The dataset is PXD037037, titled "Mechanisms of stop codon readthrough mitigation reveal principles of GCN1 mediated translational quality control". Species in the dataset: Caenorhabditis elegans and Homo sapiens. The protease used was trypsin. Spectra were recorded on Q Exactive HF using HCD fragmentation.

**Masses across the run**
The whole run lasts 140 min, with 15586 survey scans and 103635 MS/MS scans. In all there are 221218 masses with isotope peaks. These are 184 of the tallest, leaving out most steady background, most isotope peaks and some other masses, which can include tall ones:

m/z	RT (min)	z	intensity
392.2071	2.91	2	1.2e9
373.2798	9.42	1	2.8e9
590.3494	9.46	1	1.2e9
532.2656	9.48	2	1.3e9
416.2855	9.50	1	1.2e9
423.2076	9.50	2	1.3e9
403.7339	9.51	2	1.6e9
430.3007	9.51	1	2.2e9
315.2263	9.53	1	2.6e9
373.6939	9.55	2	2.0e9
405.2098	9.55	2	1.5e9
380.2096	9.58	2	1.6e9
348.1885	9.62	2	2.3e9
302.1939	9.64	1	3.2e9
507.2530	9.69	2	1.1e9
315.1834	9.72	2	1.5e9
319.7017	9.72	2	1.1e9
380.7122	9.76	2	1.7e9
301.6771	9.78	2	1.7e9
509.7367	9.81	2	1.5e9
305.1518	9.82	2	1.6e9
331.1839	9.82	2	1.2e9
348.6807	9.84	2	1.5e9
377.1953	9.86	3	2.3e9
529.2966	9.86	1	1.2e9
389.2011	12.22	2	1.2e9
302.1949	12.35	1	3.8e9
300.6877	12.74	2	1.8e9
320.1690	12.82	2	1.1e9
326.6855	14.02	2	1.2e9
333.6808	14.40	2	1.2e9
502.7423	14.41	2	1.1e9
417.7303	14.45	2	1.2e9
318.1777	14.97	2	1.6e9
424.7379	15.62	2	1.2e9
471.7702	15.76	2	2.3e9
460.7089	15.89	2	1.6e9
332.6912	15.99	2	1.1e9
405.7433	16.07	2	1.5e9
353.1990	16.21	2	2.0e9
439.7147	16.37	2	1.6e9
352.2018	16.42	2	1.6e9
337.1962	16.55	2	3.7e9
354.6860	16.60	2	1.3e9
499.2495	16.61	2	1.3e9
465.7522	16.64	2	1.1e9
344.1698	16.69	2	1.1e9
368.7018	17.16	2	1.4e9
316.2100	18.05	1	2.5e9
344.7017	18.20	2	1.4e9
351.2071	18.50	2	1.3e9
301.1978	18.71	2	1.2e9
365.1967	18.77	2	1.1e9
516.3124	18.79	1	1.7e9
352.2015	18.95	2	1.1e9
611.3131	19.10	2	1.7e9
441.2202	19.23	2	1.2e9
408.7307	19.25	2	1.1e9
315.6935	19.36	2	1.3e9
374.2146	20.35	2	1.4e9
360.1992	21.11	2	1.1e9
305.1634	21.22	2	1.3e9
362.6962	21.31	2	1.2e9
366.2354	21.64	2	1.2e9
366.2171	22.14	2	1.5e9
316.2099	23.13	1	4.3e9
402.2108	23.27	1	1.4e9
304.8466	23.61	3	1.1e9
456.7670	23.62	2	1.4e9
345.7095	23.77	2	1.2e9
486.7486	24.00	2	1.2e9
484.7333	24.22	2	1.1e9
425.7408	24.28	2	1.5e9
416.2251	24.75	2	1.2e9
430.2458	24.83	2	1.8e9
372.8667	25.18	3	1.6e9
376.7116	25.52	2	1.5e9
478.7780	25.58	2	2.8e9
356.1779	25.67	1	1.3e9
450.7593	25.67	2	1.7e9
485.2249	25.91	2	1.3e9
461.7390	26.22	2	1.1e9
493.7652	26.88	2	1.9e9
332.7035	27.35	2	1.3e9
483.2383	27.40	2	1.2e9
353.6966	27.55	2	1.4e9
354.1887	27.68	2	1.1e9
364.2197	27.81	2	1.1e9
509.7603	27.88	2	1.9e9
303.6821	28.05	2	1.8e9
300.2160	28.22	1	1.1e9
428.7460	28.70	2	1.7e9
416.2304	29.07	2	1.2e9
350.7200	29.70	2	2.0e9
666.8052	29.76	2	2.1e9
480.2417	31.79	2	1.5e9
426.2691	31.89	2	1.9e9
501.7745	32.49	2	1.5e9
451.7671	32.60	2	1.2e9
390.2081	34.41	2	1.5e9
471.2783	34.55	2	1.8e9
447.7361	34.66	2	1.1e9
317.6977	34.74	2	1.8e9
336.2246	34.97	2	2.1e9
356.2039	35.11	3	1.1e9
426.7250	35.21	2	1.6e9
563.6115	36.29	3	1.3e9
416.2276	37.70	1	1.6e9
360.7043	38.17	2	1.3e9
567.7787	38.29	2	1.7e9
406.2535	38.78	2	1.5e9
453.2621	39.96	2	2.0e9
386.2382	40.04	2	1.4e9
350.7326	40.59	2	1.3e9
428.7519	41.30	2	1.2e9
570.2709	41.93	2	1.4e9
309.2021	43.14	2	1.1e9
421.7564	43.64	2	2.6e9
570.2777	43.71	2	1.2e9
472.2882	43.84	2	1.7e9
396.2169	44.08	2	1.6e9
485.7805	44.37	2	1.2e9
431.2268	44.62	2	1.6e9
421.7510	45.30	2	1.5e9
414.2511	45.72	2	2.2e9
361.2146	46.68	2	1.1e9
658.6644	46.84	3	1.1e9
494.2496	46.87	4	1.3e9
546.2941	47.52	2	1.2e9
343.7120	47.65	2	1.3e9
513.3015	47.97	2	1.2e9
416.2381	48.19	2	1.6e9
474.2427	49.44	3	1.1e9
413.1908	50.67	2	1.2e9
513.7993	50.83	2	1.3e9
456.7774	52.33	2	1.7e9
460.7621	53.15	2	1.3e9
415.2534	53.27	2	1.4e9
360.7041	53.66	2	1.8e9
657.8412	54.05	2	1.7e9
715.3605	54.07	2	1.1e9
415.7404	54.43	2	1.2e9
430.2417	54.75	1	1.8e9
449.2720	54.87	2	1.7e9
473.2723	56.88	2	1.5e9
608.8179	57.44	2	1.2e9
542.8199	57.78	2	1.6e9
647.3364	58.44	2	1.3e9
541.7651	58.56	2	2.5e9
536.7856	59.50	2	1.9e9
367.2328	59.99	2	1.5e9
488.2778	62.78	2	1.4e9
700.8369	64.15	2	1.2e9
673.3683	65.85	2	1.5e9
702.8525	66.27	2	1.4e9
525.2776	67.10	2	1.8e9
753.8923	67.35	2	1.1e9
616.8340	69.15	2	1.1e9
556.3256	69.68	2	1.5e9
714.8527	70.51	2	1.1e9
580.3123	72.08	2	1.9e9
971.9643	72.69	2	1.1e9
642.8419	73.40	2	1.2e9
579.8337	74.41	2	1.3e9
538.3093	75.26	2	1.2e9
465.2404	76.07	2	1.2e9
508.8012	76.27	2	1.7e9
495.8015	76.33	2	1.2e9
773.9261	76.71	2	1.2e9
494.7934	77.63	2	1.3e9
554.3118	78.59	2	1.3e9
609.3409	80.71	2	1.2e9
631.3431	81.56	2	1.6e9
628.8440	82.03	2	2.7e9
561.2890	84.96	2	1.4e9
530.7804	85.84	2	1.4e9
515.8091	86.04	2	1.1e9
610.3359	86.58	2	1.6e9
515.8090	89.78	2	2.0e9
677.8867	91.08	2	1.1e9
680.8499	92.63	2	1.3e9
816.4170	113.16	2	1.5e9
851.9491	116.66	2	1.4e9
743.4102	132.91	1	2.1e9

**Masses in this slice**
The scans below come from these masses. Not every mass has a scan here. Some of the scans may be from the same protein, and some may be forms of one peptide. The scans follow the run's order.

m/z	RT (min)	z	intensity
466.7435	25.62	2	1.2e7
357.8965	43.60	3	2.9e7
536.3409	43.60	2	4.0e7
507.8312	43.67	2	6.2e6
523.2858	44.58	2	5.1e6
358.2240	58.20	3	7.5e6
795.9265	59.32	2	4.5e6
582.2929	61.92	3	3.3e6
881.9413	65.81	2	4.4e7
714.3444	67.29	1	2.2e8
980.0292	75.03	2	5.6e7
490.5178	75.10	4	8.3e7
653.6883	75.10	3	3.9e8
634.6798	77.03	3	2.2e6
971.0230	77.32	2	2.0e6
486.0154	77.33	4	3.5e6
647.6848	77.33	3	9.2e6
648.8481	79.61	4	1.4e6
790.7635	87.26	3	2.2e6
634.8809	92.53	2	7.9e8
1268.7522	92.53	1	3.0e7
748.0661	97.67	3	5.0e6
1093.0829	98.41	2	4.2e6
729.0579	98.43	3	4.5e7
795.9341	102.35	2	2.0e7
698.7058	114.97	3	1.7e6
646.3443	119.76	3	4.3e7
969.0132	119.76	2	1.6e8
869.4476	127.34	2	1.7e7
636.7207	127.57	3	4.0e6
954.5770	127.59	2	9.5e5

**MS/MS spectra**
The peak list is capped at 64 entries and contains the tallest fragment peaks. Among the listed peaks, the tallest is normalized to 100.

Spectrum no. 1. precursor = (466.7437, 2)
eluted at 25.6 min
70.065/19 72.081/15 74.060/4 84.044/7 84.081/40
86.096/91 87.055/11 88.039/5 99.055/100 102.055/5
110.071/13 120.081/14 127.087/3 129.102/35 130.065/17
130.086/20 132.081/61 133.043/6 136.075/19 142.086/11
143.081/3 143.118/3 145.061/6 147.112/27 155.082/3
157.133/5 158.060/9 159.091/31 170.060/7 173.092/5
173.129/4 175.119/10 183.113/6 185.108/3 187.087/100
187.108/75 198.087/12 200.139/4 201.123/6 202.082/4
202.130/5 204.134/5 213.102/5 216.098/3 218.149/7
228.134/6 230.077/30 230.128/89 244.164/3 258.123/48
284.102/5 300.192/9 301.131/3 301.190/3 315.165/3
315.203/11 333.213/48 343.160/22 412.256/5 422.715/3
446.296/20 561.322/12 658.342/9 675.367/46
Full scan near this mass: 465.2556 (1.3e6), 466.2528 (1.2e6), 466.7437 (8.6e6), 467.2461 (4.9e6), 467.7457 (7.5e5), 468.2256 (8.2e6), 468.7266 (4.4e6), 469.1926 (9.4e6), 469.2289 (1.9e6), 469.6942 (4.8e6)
Fragment assignments:
- 147.112: y1
- 333.213: y2
- 446.296: y3
- 561.322: y4
- 675.367: y5
- 258.123: b2
- 129.102: y1-18
- 130.086: y1-17
- 315.203: y2-18
- 658.342: y5-17
- 422.715: y6-17^2+
- 230.128: a2
- 343.160: internal NDI
- 84.081: imm. K-17
- 86.096: imm. L/I
- 87.055: imm. N
- 88.039: imm. D
- 159.091: imm. W
Shortlist:
  AWNDIK[Carboxymethyl]K (0.75)

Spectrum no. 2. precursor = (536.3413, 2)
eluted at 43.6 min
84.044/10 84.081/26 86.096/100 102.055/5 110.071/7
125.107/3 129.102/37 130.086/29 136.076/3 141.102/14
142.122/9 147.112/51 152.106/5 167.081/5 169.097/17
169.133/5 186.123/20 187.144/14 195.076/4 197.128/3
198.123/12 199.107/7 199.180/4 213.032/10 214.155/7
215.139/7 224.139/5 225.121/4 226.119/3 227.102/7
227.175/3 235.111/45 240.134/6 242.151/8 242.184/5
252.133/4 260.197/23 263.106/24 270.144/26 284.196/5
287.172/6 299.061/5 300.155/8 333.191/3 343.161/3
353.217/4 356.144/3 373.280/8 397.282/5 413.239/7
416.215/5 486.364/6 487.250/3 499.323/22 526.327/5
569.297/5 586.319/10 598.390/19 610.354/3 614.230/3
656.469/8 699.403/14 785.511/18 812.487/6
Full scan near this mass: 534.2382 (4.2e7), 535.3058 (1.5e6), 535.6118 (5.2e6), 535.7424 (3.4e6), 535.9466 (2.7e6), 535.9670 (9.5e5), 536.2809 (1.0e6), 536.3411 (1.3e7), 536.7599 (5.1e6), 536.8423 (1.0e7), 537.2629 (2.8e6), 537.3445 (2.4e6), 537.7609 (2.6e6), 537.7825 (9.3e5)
Fragment assignments:
- 147.112: y1
- 260.197: y2
- 373.280: y3
- 486.364: y4
- 656.469: y6
- 785.511: y7
- 287.172: b2
- 416.215: b3
- 487.250: b4
- 586.319: b5
- 699.403: b6
- 812.487: b7
- 129.102: y1-18
- 130.086: y1-17
- 242.184: y2-18
- 270.144: b2-17
- 569.297: b5-17
- 199.180: internal LL-28
- 227.175: internal LL
- 284.196: internal AVL
- 300.155: internal EAV
- 397.282: internal AVLL
- 413.239: internal EAVL
- 84.044: imm. E-18
- 84.081: imm. K-17
- 86.096: imm. L/I
- 102.055: imm. E
Shortlist:
  TK[Carbamidomethyl]EAVLLLK (0.75)

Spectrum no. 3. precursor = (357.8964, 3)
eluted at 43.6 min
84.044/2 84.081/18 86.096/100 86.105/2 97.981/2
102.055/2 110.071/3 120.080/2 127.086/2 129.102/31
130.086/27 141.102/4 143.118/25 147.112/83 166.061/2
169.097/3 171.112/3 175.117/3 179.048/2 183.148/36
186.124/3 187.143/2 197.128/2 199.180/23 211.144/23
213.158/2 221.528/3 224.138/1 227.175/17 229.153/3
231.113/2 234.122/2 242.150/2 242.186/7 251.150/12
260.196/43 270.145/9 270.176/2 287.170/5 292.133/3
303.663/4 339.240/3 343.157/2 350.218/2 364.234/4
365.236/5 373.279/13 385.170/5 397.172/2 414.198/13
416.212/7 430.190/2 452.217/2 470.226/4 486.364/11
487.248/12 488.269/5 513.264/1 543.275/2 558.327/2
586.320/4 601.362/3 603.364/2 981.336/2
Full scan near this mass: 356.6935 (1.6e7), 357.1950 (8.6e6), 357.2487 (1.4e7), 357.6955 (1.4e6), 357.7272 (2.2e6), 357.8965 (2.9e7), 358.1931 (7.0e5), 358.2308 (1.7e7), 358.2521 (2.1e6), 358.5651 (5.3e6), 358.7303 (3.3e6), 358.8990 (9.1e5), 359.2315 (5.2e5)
Fragment assignments:
- 147.112: y1
- 260.196: y2
- 373.279: y3
- 187.143: y3^2+
- 486.364: y4
- 287.170: b2
- 416.212: b3
- 487.248: b4
- 586.320: b5
- 129.102: y1-18
- 130.086: y1-17
- 242.186: y2-18
- 270.145: b2-17
- 470.226: b4-17
- 143.118: internal AV-28
- 171.112: internal AV
- 199.180: internal LL-28
- 213.158: internal VL
- 227.175: internal LL
- 84.044: imm. E-18
- 84.081: imm. K-17
- 86.096: imm. L/I
- 102.055: imm. E
Shortlist:
  TK[Carbamidomethyl]EAVLLLK (0.70)

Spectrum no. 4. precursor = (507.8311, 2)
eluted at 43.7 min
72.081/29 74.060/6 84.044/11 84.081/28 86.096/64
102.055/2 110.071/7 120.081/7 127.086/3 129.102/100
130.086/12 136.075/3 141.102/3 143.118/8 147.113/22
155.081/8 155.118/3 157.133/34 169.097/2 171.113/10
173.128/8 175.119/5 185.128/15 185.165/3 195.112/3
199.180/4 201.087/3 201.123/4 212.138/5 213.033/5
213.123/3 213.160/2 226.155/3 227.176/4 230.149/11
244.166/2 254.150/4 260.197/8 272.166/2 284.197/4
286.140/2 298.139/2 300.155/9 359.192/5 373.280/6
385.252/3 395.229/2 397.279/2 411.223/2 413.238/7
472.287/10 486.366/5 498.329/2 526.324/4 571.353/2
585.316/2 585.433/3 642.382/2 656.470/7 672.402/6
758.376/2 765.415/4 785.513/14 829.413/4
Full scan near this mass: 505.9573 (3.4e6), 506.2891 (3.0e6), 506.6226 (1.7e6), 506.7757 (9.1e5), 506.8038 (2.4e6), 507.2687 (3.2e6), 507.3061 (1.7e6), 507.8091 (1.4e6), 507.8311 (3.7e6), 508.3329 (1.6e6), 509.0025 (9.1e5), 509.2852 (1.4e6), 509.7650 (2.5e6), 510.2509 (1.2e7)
Fragment assignments:
- 147.113: y1
- 260.197: y2
- 373.280: y3
- 486.366: y4
- 585.433: y5
- 656.470: y6
- 785.513: y7
- 230.149: b2
- 359.192: b3
- 642.382: b6
- 129.102: y1-18
- 130.086: y1-17
- 212.138: b2-18
- 213.123: b2-17
- 74.060: a1
- 284.197: internal AVL
- 300.155: internal EAV
- 397.279: internal AVLL
- 413.238: internal EAVL
- 72.081: imm. V
- 84.044: imm. E-18
- 84.081: imm. K-17
- 86.096: imm. L/I
- 102.055: imm. E
Shortlist:
  TKEAVLLLK (0.99)

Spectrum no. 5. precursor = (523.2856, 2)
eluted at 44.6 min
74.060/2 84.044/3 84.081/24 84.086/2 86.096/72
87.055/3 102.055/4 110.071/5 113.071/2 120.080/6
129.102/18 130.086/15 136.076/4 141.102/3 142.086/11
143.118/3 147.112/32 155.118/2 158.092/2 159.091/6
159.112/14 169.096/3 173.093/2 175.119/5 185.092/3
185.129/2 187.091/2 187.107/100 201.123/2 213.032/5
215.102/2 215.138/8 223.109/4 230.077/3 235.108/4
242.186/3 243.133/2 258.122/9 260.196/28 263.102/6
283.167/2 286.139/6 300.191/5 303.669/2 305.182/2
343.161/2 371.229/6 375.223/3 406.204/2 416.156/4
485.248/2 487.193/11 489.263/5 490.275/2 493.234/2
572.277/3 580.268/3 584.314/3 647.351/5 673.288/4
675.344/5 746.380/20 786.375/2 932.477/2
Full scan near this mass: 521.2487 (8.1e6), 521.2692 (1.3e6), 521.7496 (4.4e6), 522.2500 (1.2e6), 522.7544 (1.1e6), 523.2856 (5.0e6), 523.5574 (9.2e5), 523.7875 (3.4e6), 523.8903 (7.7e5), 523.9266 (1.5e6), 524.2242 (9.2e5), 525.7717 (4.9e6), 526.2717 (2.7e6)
Fragment assignments:
- 147.112: y1
- 260.196: y2
- 375.223: y3
- 489.263: y4
- 675.344: y5
- 746.380: y6
- 932.477: y7
- 300.191: b2
- 371.229: b3
- 786.375: b6
- 129.102: y1-18
- 130.086: y1-17
- 242.186: y2-18
- 283.167: b2-17
- 343.161: internal NDI
- 416.156: internal WND
- 487.193: internal AWND
- 84.081: imm. K-17
- 86.096: imm. L/I
- 87.055: imm. N
- 159.091: imm. W
Shortlist:
  LK[Carboxymethyl]AWNDIK (0.75)

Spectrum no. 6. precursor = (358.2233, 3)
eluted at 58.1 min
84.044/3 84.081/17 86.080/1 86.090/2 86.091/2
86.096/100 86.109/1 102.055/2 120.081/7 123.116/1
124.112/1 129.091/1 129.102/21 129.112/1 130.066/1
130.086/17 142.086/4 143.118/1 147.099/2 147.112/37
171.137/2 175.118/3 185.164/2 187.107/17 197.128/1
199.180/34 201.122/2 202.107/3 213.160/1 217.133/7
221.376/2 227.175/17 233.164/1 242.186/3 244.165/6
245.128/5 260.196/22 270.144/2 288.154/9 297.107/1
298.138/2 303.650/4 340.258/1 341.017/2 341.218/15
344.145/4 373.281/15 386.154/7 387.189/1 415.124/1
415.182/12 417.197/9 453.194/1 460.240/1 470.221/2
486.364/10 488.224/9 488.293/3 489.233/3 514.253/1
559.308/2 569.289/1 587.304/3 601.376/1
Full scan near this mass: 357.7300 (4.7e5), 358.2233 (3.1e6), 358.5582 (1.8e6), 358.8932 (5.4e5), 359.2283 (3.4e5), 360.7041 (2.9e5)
Against scan 4, this peptide measures about 58.00 Da heavier. Recurring here: that scan's y1, y2, y3 and y4. Shifted by that mass: scan 4's b2 to 288.154, b3 to 417.197.
Fragment assignments:
- 147.112: y1
- 260.196: y2
- 373.281: y3
- 486.364: y4
- 288.154: b2
- 417.197: b3
- 587.304: b5
- 129.102: y1-18
- 130.086: y1-17
- 242.186: y2-18
- 270.144: b2-18
- 470.221: b4-18
- 569.289: b5-18
- 559.308: a5
- 185.164: internal VL-28
- 199.180: internal LL-28
- 213.160: internal VL
- 227.175: internal LL
- 340.258: internal LLL
- 387.189: internal K[Carboxymethyl]EA
- 84.044: imm. E-18
- 84.081: imm. K-17
- 86.096: imm. L/I
- 102.055: imm. E
Shortlist:
  TK[Carboxymethyl]EAVLLLK (0.75)

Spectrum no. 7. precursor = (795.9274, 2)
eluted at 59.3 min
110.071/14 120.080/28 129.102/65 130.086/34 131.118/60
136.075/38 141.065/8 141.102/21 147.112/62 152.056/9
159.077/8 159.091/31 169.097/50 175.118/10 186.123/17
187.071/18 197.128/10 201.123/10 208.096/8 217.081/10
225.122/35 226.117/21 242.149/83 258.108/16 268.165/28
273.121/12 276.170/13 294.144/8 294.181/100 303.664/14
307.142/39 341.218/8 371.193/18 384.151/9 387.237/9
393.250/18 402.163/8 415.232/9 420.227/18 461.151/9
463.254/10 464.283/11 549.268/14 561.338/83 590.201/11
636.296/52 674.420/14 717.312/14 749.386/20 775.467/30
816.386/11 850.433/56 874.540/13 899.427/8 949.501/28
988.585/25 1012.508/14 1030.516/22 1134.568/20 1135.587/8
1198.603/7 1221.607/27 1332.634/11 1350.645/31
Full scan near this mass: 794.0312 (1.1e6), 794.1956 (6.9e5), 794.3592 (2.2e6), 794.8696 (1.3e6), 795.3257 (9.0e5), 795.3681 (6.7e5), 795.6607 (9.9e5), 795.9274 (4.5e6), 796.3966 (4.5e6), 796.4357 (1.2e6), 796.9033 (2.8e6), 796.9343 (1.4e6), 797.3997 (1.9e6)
Fragment assignments:
- 147.112: y1
- 294.181: y2
- 393.250: y3
- 464.283: y4
- 561.338: y5
- 674.420: y6
- 775.467: y7
- 874.540: y8
- 988.585: y9
- 187.071: b2
- 717.312: b7
- 816.386: b8
- 1030.516: b10
- 1198.603: b12
- 129.102: y1-18
- 130.086: y1-17
- 276.170: y2-18
- 899.427: b9-18
- 1012.508: b10-18
- 159.077: a2
- 268.165: internal PAV
- 415.232: internal PAVF
- 120.080: imm. F
Shortlist:
  GESSGK[Carbamidomethyl]NVTLPAVFK (0.70)

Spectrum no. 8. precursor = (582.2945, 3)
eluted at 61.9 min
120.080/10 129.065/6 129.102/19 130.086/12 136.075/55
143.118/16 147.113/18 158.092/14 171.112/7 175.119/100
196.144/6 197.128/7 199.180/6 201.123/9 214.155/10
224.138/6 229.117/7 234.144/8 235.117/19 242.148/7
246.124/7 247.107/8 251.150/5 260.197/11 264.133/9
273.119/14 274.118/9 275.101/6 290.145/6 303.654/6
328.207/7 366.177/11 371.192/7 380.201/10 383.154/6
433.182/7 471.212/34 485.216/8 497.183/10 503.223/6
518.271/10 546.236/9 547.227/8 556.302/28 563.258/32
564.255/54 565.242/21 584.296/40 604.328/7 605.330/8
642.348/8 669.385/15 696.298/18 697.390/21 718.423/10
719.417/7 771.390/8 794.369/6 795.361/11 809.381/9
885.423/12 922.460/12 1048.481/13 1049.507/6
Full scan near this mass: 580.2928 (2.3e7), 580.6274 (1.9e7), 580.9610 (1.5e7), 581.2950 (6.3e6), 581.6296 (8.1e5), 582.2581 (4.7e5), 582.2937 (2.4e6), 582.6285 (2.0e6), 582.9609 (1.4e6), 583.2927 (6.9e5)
Fragment assignments:
- 147.113: y1
- 260.197: y2
- 642.348: y6
- 771.390: y7
- 885.423: y8
- 1048.481: y9
- 471.212: b4
- 584.296: b5
- 697.390: b6
- 129.102: y1-18
- 130.086: y1-17
- 556.302: a5
- 669.385: a6
- 383.154: internal DN[Ammonia-loss]GI
- 136.075: imm. Y
Shortlist:
  RGPC[Carbamidomethyl]IIYNEDN[Ammonia-loss]GIIK (0.65)

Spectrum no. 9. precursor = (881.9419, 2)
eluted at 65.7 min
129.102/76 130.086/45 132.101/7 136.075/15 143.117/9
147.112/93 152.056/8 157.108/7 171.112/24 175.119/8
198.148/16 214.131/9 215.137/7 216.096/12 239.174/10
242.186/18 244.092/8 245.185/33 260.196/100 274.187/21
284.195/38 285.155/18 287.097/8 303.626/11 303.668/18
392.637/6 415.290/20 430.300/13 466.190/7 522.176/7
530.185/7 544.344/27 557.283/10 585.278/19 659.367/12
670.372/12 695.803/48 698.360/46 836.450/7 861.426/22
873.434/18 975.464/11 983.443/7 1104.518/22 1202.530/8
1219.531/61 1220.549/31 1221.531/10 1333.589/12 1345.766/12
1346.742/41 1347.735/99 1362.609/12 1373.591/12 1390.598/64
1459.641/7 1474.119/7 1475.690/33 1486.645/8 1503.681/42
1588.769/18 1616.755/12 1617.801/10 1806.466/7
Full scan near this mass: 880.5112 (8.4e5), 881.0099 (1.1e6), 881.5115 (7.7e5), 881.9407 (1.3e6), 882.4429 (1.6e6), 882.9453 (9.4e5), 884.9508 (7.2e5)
Fragment assignments: none
Shortlist: no peptide assigned

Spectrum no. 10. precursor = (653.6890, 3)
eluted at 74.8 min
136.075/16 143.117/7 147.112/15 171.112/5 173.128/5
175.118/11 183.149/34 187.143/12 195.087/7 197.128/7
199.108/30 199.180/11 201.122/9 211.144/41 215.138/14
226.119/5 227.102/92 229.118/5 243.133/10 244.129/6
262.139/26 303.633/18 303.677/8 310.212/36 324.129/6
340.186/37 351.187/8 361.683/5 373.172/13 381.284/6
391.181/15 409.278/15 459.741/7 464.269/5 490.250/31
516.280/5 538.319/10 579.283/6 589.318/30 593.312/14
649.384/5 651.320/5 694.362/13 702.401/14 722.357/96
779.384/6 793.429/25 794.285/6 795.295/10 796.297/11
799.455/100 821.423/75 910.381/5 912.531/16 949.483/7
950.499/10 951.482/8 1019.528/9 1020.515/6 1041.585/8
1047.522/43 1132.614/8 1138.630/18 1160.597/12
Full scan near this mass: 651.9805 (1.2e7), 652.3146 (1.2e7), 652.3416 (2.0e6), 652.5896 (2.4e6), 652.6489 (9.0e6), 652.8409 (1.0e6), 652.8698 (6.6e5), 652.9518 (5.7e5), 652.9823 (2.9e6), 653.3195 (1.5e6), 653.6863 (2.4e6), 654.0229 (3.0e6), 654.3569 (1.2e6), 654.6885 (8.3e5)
Fragment assignments:
- 147.112: y1
- 262.139: y2
- 391.181: y3
- 490.250: y4
- 589.318: y5
- 702.401: y6
- 799.455: y7
- 912.531: y8
- 1041.585: y9
- 1138.630: y10
- 195.087: b2
- 351.187: b3
- 464.269: b4
- 593.312: b5
- 722.357: b6
- 361.683: b6^2+
- 821.423: b7
- 459.741: b8^2+
- 1047.522: b9
- 1160.597: b10
- 244.129: y2-18
- 373.172: y3-18
- 694.362: a6
- 793.429: a7
- 1019.528: a9
- 1132.614: a10
- 183.149: internal LP-28
- 197.128: internal VP
- 199.108: internal PE-28
- 201.122: internal EV-28
- 211.144: internal LP
- 215.138: internal IE-28
- 227.102: internal PE
- 229.118: internal EV
- 243.133: internal IE
- 310.212: internal PLV
- 340.186: internal PEL
- 409.278: internal PLVV
- 538.319: internal PLVVE
Shortlist:
  GHRIEEVPELPLVVEDK (0.99)

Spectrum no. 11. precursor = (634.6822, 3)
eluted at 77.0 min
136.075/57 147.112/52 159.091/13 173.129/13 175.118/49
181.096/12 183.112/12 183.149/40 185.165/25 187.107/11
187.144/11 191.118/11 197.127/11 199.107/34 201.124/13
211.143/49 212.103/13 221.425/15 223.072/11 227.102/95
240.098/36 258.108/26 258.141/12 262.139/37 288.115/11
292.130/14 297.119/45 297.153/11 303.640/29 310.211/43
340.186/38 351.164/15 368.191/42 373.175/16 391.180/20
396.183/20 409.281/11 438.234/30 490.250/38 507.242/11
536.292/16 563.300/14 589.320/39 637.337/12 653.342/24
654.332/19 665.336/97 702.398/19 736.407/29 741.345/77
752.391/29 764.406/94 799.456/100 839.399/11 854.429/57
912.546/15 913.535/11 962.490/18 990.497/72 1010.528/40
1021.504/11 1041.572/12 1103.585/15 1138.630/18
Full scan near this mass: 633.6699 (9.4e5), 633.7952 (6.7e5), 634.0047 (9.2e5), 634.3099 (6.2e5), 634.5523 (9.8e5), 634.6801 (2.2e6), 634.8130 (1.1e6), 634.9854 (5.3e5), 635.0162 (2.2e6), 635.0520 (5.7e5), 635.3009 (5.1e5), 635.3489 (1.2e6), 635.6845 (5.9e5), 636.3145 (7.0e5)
Relative to scan 10, the neutral mass is about 57.02 Da lighter. Shared peaks include scan 10's y3, y4, y5, y6, y7, y8, y9 and y10. Shifted by that mass: that scan's b5 to 536.292 (b4 here), b6 to 665.336 (b5 here), b7 to 764.406 (b6 here), b9 to 990.497 (b8 here), b10 to 1103.585 (b9 here).
Fragment assignments:
- 147.112: y1
- 262.139: y2
- 391.180: y3
- 490.250: y4
- 589.320: y5
- 702.398: y6
- 799.456: y7
- 912.546: y8
- 1041.572: y9
- 1138.630: y10
- 536.292: b4
- 665.336: b5
- 764.406: b6
- 990.497: b8
- 1103.585: b9
- 373.175: y3-18
- 637.337: a5
- 736.407: a6
- 310.211: internal PLV
- 340.186: internal PEL
- 409.281: internal PLVV
Shortlist:
  HRIEEVPELPLVVEDK (0.99)

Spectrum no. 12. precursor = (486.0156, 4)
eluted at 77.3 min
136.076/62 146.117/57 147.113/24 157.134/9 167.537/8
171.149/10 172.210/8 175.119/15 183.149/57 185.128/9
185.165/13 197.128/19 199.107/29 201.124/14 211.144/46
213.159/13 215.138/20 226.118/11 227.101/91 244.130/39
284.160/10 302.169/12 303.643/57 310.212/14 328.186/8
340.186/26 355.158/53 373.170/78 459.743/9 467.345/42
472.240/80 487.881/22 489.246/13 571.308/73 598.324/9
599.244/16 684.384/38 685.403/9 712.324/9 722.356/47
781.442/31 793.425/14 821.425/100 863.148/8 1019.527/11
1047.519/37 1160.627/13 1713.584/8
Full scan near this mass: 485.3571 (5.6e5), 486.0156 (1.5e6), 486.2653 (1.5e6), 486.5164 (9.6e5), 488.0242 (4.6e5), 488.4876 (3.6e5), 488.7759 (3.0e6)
Compared with scan 10, this peptide measures about 18.01 Da lighter. Shared peaks include that scan's b6, b7, b8^2+, b9 and y1. Moved by the same mass: scan 10's y2 to 244.130, y3 to 373.170, y4 to 472.240, y5 to 571.308, y7 to 781.442.
Fragment assignments:
- 147.113: y1
- 244.130: y2
- 373.170: y3
- 472.240: y4
- 571.308: y5
- 781.442: y7
- 722.356: b6
- 821.425: b7
- 459.743: b8^2+
- 1047.519: b9
- 226.118: y2-18
- 227.101: y2-17
- 355.158: y3-18
- 793.425: a7
- 1019.527: a9
- 183.149: internal LP-28
- 185.165: internal LV-28
- 197.128: internal VP
- 211.144: internal LP
- 213.159: internal LV
- 310.212: internal PLV
- 328.186: internal VVE
- 340.186: internal PEL
Shortlist:
  GHRIEEVPELPLVVED[Dehydrated]K (0.90)

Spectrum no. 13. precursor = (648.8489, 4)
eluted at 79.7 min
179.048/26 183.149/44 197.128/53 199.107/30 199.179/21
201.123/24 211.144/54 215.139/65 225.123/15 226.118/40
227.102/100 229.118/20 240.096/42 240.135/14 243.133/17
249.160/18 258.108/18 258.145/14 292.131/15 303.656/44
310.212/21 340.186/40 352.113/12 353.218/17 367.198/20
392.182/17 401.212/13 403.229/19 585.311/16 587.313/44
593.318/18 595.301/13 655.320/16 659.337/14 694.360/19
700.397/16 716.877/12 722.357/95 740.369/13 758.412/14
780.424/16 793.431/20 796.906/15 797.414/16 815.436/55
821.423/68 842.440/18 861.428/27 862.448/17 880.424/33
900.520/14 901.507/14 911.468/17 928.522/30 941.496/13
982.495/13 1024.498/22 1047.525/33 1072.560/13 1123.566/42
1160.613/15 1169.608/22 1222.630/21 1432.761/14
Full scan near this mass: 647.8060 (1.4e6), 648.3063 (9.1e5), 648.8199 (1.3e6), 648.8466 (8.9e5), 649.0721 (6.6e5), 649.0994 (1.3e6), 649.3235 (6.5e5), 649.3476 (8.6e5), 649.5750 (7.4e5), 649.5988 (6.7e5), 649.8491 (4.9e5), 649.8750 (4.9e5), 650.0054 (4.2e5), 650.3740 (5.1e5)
Relative to scan 10, this peptide measures about 633.32 Da heavier. Shared peaks include that scan's b5, b6, b7, b9 and b10. Shifted by that mass: scan 10's y1 to 780.424 (y6 here), y3 to 1024.498 (y8 here), y4 to 1123.566 (y9 here), y5 to 1222.630 (y10 here), y7 to 1432.761 (y12 here).
Fragment assignments:
- 367.198: y3
- 595.301: y5
- 780.424: y6
- 1024.498: y8
- 1123.566: y9
- 1222.630: y10
- 1432.761: y12
- 716.877: y12^2+
- 593.318: b5
- 722.357: b6
- 821.423: b7
- 1047.525: b9
- 1160.613: b10
- 694.360: a6
- 793.431: a7
- 310.212: internal PLV
- 340.186: internal PEL
Shortlist:
  GHRIEEVPELPLVVEDK[Carbamidomethyl]VEGYK (0.75)

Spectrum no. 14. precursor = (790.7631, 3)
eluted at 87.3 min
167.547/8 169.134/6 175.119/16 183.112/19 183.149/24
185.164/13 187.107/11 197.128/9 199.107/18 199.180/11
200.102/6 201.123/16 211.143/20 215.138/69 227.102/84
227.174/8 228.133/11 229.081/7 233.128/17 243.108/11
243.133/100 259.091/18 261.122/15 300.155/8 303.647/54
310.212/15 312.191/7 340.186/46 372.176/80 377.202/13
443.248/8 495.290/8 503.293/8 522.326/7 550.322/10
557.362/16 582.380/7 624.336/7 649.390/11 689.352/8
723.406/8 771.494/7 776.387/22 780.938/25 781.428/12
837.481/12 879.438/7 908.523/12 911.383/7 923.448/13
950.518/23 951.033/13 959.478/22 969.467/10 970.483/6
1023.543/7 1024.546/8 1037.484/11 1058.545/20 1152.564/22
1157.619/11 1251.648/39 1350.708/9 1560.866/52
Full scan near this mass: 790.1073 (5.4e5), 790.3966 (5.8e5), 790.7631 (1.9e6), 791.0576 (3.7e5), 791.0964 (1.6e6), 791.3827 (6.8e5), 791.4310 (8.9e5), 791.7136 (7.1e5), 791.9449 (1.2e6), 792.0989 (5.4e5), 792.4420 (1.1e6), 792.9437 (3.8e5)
Fragment assignments:
- 495.290: y4
- 624.336: y5
- 723.406: y6
- 908.523: y7
- 1023.543: y8
- 1251.648: y10
- 1350.708: y11
- 1560.866: y13
- 780.938: y13^2+
- 837.481: y14^2+
- 950.518: y16^2+
- 243.133: b2
- 372.176: b3
- 215.138: a2
- 310.212: internal PLV
- 340.186: internal PEL
- 550.322: internal PELPL
- 649.390: internal PELPLV
- 1024.546: y8 isotope
Shortlist:
  IEEVPELPLVVEDK[Carbamidomethyl]VEGYKK (0.75)

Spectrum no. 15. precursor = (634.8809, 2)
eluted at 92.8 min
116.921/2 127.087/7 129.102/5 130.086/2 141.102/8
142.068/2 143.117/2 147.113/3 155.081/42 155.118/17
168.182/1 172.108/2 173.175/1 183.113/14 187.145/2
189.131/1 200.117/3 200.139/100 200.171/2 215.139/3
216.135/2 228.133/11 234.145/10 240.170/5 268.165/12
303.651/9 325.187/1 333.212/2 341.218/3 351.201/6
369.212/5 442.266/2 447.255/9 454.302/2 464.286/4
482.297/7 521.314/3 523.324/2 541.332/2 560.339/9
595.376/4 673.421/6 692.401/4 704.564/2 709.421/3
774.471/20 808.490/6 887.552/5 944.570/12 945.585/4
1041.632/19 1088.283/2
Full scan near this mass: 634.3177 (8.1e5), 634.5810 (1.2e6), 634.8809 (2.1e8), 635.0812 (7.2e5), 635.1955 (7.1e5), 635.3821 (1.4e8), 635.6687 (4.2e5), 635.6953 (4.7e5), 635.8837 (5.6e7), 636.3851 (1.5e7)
Fragment assignments:
- 147.113: y1
- 234.145: y2
- 333.212: y3
- 447.255: y4
- 560.339: y5
- 673.421: y6
- 774.471: y7
- 887.552: y8
- 944.570: y9
- 1041.632: y10
- 521.314: y10^2+
- 228.133: b2
- 325.187: b3
- 709.421: b7
- 129.102: y1-18
- 130.086: y1-17
- 216.135: y2-18
- 692.401: b7-17
- 200.139: a2
- 127.087: internal PG-28
- 155.081: internal PG
- 187.145: internal IT-28
- 215.139: internal IT
- 268.165: internal IPG
- 341.218: internal LLN
- 369.212: internal PGIT
- 442.266: internal TLLN
- 482.297: internal PGITL
- 595.376: internal PGITLL
Shortlist:
  NIPGITLLNVSK (0.99)

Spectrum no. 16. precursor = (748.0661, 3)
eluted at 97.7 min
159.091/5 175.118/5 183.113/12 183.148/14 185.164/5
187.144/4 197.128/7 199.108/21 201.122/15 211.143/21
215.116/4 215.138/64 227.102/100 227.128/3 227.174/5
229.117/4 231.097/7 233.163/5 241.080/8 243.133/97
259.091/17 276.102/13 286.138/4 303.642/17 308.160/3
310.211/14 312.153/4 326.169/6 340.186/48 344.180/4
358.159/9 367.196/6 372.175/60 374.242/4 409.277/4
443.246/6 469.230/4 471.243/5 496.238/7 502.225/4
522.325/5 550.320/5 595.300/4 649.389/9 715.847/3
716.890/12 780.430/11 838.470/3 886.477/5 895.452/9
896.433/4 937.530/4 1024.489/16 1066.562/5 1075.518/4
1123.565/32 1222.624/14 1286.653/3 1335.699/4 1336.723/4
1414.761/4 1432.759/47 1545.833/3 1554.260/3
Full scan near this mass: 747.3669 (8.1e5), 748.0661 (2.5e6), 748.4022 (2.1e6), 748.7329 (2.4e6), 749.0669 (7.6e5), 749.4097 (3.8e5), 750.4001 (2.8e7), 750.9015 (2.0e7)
Fragment assignments:
- 367.196: y3
- 496.238: y4
- 595.300: y5
- 780.430: y6
- 895.452: y7
- 1024.489: y8
- 1123.565: y9
- 1222.624: y10
- 1335.699: y11
- 1432.759: y12
- 716.890: y12^2+
- 1545.833: y13
- 886.477: y15^2+
- 243.133: b2
- 372.175: b3
- 471.243: b4
- 1414.761: y12-18
- 215.138: a2
- 344.180: a3
- 443.246: a4
- 183.148: internal LP-28
- 197.128: internal VP
- 199.108: internal PE-28
- 201.122: internal EV-28
- 211.143: internal LP
- 227.102: internal PE
- 229.117: internal EV
- 231.097: internal EE-28
- 241.080: internal EE-18
- 259.091: internal EE
- 286.138: internal VEG
- 308.160: internal EVP-18
- 310.211: internal PLV
- 326.169: internal EVP
- 340.186: internal PEL
- 358.159: internal EEV
- 409.277: internal PLVV
- 550.320: internal PELPL
- 649.389: internal PELPLV
Shortlist:
  IEEVPELPLVVEDK[Carbamidomethyl]VEGYK (0.90)

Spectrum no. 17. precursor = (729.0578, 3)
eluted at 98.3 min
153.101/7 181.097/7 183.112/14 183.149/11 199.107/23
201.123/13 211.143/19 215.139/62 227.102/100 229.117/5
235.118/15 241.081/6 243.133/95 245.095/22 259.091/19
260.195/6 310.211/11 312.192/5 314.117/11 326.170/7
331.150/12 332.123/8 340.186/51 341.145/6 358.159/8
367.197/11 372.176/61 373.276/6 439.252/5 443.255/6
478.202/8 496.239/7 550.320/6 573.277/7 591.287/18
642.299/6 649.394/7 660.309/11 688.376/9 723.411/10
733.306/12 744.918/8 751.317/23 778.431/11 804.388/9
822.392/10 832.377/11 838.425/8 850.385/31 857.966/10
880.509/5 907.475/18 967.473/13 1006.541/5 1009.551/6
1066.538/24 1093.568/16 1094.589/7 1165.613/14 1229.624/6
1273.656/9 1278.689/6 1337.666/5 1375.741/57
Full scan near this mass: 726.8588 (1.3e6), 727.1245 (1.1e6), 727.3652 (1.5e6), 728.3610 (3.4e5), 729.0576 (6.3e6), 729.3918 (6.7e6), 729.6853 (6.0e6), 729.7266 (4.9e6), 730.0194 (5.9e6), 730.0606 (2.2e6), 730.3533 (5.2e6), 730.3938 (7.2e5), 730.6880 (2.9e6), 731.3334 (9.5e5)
Compared with scan 16, this peptide measures about 57.02 Da lighter. Shared peaks include that scan's b2, b3, y3 and y4. Shifted by that mass: scan 16's y7 to 838.425, y8 to 967.473, y9 to 1066.538, y10 to 1165.613, y11 to 1278.689.
Fragment assignments:
- 367.197: y3
- 496.239: y4
- 838.425: y7
- 967.473: y8
- 1066.538: y9
- 1165.613: y10
- 1278.689: y11
- 1375.741: y12
- 688.376: y12^2+
- 744.918: y13^2+
- 857.966: y15^2+
- 243.133: b2
- 372.176: b3
- 907.475: b8
- 215.139: a2
- 310.211: internal PLV
- 326.170: internal EVP
- 340.186: internal PEL
- 358.159: internal EEV
- 439.252: internal VPEL
- 550.320: internal PELPL
- 649.394: internal PELPLV
Shortlist:
  IEEVPELPLVVEDKVEGYK (0.99)
Probably mixed in: HPNEIC[Carbamidomethyl]VPM[Oxidation]SVEFEELLK, 3+, precursor 729.69. Ions: b2 235.118, y2 260.195, b4 478.202, b5 591.287, b6 751.317, y6 778.431, b7 850.385, y8 1006.541, y9 1093.568, y11 1337.666

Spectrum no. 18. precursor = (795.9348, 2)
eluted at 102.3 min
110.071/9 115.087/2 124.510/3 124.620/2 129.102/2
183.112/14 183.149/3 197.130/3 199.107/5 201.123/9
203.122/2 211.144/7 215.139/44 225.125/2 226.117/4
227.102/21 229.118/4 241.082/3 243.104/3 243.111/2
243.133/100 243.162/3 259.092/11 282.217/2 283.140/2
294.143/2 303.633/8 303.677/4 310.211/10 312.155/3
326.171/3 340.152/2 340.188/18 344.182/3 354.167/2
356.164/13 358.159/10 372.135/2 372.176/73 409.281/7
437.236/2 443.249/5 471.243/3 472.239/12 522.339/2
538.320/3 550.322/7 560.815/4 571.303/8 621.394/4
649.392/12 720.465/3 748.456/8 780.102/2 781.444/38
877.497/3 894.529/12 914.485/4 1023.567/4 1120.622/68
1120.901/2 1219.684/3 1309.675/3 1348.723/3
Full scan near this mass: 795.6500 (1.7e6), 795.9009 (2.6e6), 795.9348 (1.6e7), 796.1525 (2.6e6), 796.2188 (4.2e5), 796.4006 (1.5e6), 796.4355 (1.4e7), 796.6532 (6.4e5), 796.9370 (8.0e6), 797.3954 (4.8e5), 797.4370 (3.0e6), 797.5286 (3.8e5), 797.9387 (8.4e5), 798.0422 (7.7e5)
Relative to scan 12, the neutral mass is about 350.18 Da lighter. The peaks in common include that scan's y4, y5 and y7. Moved by the same mass: that scan's b6 to 372.176 (b3 here), b7 to 471.243 (b4 here).
Fragment assignments:
- 472.239: y4
- 571.303: y5
- 781.444: y7
- 894.529: y8
- 1023.567: y9
- 1120.622: y10
- 560.815: y10^2+
- 1219.684: y11
- 1348.723: y12
- 243.133: b2
- 372.176: b3
- 471.243: b4
- 129.102: y1-18
- 226.117: y2-18
- 227.102: y2-17
- 877.497: y8-17
- 225.125: b2-18
- 354.167: b3-18
- 215.139: a2
- 344.182: a3
- 443.249: a4
- 183.149: internal LP-28
- 197.130: internal VP
- 201.123: internal EV-28
- 211.144: internal LP
- 229.118: internal EV
- 241.082: internal EE-18
- 259.092: internal EE
- 310.211: internal PLV
- 326.171: internal EVP
- 340.152: internal EEV-18
- 340.188: internal PEL
- 358.159: internal EEV
- 409.281: internal PLVV
- 437.236: internal PELP
- 538.320: internal PLVVE
- 550.322: internal PELPL
- 649.392: internal PELPLV
Shortlist:
  IEEVPELPLVVED[Dehydrated]K (0.90)

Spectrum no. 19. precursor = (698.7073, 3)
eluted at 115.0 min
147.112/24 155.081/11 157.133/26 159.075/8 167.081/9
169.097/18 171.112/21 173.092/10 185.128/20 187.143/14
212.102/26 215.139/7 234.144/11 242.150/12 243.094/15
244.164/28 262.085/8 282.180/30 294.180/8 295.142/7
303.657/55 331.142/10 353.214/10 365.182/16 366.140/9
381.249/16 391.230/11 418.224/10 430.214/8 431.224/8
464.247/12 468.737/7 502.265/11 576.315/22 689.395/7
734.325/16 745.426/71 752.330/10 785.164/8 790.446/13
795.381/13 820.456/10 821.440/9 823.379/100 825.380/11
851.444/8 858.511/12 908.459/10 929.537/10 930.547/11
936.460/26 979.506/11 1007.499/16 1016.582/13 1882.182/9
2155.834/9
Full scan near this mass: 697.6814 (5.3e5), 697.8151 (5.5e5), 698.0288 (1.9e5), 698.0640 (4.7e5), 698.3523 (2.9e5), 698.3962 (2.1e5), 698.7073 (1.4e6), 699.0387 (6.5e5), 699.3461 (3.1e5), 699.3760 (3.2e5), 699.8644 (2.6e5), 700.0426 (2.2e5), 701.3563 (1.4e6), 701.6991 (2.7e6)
Fragment assignments: none
Shortlist: unassigned

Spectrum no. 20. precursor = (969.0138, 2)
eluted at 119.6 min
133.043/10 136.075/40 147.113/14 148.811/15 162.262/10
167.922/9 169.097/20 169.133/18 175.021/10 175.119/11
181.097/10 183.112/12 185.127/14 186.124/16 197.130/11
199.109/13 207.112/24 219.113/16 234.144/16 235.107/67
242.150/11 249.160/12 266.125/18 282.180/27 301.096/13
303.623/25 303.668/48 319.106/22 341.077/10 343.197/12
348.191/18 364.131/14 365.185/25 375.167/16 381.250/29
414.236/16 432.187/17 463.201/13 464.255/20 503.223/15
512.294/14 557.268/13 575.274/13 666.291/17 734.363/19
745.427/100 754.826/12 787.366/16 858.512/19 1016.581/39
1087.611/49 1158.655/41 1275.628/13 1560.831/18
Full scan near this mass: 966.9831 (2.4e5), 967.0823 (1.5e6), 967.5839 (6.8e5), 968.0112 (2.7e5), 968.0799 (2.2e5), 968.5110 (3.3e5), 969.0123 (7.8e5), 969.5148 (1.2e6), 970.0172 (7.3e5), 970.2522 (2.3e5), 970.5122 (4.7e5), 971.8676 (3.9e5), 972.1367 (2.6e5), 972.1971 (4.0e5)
Fragment assignments:
- 147.113: y1
- 234.144: y2
- 365.185: y3
- 464.255: y4
- 745.427: y7
- 858.512: y8
- 1016.581: y10
- 1087.611: y11
- 1158.655: y12
- 235.107: b2
- 348.191: b3
- 666.291: b6
- 207.112: a2
- 169.097: internal PA
- 185.127: internal AI
- 282.180: internal ALP
- 301.096: internal C[Carbamidomethyl]SA-18
- 319.106: internal C[Carbamidomethyl]SA
- 343.197: internal SALA
- 381.250: internal PALV
- 133.043: imm. C(cam)
- 136.075: imm. Y
Shortlist:
  YAIC[Carbamidomethyl]SALAASALPALVMSK (0.99)

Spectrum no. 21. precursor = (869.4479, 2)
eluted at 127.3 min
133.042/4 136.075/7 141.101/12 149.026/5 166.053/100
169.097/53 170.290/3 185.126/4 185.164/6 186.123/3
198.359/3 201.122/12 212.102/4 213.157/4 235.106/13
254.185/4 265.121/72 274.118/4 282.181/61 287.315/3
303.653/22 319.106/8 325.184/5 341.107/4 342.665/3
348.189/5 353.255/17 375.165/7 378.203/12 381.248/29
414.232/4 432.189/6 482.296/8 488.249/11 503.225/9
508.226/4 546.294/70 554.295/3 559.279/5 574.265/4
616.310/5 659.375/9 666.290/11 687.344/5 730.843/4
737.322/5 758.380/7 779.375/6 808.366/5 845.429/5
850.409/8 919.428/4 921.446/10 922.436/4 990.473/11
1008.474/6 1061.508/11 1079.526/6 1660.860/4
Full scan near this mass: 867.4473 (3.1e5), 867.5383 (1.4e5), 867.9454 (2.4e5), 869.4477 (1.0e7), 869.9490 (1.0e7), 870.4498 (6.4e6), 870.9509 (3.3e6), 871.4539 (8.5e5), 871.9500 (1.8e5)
Against scan 20, this peptide measures about 199.13 Da lighter. Recurring here: scan 20's b2, b3 and b6. Moved by the same mass: scan 20's y3 to 166.053 (y1 here), y4 to 265.121 (y2 here), y7 to 546.294 (y5 here), y8 to 659.375 (y6 here).
Fragment assignments:
- 166.053: y1
- 265.121: y2
- 378.203: y3
- 546.294: y5
- 659.375: y6
- 235.106: b2
- 348.189: b3
- 508.226: b4
- 666.290: b6
- 779.375: b7
- 850.409: b8
- 921.446: b9
- 1008.474: b10
- 1079.526: b11
- 201.122: y2-64
- 482.296: y5-64
- 990.473: b10-18
- 1061.508: b11-18
- 141.101: internal PA-28
- 169.097: internal PA
- 185.126: internal AI
- 185.164: internal LV-28
- 213.157: internal LV
- 282.181: internal ALP
- 319.106: internal C[Carbamidomethyl]SA
- 381.248: internal PALV
- 432.189: internal AIC[Carbamidomethyl]S
- 133.042: imm. C(cam)
- 136.075: imm. Y
Shortlist:
  YAIC[Carbamidomethyl]SALAASALPALVM[Oxidation] (0.99)

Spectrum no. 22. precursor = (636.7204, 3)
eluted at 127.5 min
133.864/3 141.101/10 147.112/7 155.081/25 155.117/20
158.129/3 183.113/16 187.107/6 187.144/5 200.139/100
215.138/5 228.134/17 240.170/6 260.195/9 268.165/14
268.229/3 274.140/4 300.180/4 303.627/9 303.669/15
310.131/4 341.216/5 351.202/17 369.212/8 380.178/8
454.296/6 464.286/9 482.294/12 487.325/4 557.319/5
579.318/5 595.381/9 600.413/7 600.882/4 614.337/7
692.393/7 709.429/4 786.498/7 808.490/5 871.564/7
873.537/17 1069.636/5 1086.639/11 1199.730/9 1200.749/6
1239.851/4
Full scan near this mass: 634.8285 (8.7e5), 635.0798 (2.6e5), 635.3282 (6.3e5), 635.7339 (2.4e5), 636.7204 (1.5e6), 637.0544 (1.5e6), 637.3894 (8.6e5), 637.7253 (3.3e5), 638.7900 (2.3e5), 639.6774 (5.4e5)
Relative to scan 15, this peptide measures about 639.39 Da heavier. Shared peaks include that scan's b2, b7 and y1. Shifted by that mass: scan 15's y2 to 873.537 (y7 here), y4 to 1086.639 (y9 here), y5 to 1199.730 (y10 here).
Fragment assignments:
- 147.112: y1
- 260.195: y2
- 187.144: y3^2+
- 487.325: y4
- 600.413: y5
- 786.498: y6
- 873.537: y7
- 1086.639: y9
- 1199.730: y10
- 228.134: b2
- 709.429: b7
- 1069.636: y9-17
- 579.318: b6-17
- 692.393: b7-17
- 200.139: a2
- 155.081: internal PG
- 187.107: internal VS
- 215.138: internal IT
- 268.165: internal IPG
- 274.140: internal SK[Carboxymethyl]
- 341.216: internal LLN
- 369.212: internal PGIT
- 482.294: internal PGITL
- 595.381: internal PGITLL
Shortlist:
  NIPGITLLNVSK[Carboxymethyl]LNILK (0.75)

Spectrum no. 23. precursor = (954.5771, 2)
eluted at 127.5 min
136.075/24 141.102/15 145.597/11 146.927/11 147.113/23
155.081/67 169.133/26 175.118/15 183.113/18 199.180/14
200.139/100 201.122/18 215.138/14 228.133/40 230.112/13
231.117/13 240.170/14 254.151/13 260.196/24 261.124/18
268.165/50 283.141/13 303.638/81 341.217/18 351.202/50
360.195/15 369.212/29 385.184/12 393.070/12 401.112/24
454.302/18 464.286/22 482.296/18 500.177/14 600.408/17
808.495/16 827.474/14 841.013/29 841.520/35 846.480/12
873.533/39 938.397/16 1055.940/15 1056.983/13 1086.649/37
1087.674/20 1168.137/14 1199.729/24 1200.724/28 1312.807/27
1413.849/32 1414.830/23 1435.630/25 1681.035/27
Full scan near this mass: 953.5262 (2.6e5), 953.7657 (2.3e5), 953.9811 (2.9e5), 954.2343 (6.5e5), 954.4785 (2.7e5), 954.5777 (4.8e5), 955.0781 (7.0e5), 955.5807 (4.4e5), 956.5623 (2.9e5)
Against scan 15, this peptide measures about 639.39 Da heavier. Recurring here: that scan's b2 and y1. Shifted by that mass: scan 15's y2 to 873.533 (y7 here), y4 to 1086.649 (y9 here), y5 to 1199.729 (y10 here), y6 to 1312.807 (y11 here), y7 to 1413.849 (y12 here).
Fragment assignments:
- 147.113: y1
- 260.196: y2
- 600.408: y5
- 873.533: y7
- 1086.649: y9
- 1199.729: y10
- 1312.807: y11
- 1413.849: y12
- 1681.035: y15
- 841.013: y15^2+
- 228.133: b2
- 200.139: a2
- 268.165: internal IPG
- 341.217: internal LLN
- 369.212: internal PGIT
- 454.302: internal LNIL
- 482.296: internal PGITL
- 841.520: y15^2+ isotope
- 1200.724: y10 isotope
Shortlist:
  NIPGITLLNVSK[Carboxymethyl]LNILK (0.75)

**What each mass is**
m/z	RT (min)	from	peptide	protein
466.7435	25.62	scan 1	AWNDIK[Carboxymethyl]K (uncertain)	RPL4, if the peptide is right
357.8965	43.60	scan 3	TK[Carbamidomethyl]EAVLLLK (uncertain)	RPL4, if the peptide is right
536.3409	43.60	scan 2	TK[Carbamidomethyl]EAVLLLK (uncertain)	RPL4, if the peptide is right
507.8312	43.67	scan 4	TKEAVLLLK	RPL4
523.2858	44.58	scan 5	LK[Carboxymethyl]AWNDIK (uncertain)	RPL4, if the peptide is right
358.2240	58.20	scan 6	TK[Carboxymethyl]EAVLLLK (uncertain)	RPL4, if the peptide is right
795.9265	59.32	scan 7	GESSGK[Carbamidomethyl]NVTLPAVFK (uncertain)	RPL4, if the peptide is right
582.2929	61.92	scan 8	RGPC[Carbamidomethyl]IIYNEDN[Ammonia-loss]GIIK (uncertain)	RPL4, if the peptide is right
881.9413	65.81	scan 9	no label	-
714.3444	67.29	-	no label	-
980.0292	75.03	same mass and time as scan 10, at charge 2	GHRIEEVPELPLVVEDK	RPL4
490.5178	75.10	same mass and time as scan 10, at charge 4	GHRIEEVPELPLVVEDK	RPL4
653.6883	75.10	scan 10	GHRIEEVPELPLVVEDK	RPL4
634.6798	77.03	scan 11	HRIEEVPELPLVVEDK	RPL4
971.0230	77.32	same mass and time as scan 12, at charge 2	GHRIEEVPELPLVVED[Dehydrated]K	RPL4
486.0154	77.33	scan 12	GHRIEEVPELPLVVED[Dehydrated]K	RPL4
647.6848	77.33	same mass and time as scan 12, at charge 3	GHRIEEVPELPLVVED[Dehydrated]K	RPL4
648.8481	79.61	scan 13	GHRIEEVPELPLVVEDK[Carbamidomethyl]VEGYK (uncertain)	RPL4, if the peptide is right
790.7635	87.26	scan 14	IEEVPELPLVVEDK[Carbamidomethyl]VEGYKK (uncertain)	RPL4, if the peptide is right
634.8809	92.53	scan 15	NIPGITLLNVSK	RPL4
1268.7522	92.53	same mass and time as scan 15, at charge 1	NIPGITLLNVSK	RPL4
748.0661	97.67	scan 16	IEEVPELPLVVEDK[Carbamidomethyl]VEGYK	RPL4
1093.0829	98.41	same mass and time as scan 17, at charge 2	IEEVPELPLVVEDKVEGYK	RPL4
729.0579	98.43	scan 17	IEEVPELPLVVEDKVEGYK	RPL4
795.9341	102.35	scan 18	IEEVPELPLVVED[Dehydrated]K	RPL4
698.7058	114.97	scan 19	no label	-
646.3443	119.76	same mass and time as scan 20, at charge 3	YAIC[Carbamidomethyl]SALAASALPALVMSK	RPL4
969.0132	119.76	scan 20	YAIC[Carbamidomethyl]SALAASALPALVMSK	RPL4
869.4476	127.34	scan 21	YAIC[Carbamidomethyl]SALAASALPALVM[Oxidation]	RPL4
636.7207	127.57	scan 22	NIPGITLLNVSK[Carboxymethyl]LNILK (uncertain)	RPL4, if the peptide is right
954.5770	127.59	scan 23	NIPGITLLNVSK[Carboxymethyl]LNILK (uncertain)	RPL4, if the peptide is right

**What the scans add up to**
- Scans 4, 10, 11, 12, 15, 16, 17, 18, 20 and 21: 8 peptides of Large ribosomal subunit protein uL4 (RPL4, P36578, Homo sapiens). These scans cover residues 122-162, 164-172 and 223-234 of its 427 residues. Scans 1, 2, 3, 5, 6, 7, 8, 13, 14, 22 and 23 may belong here too.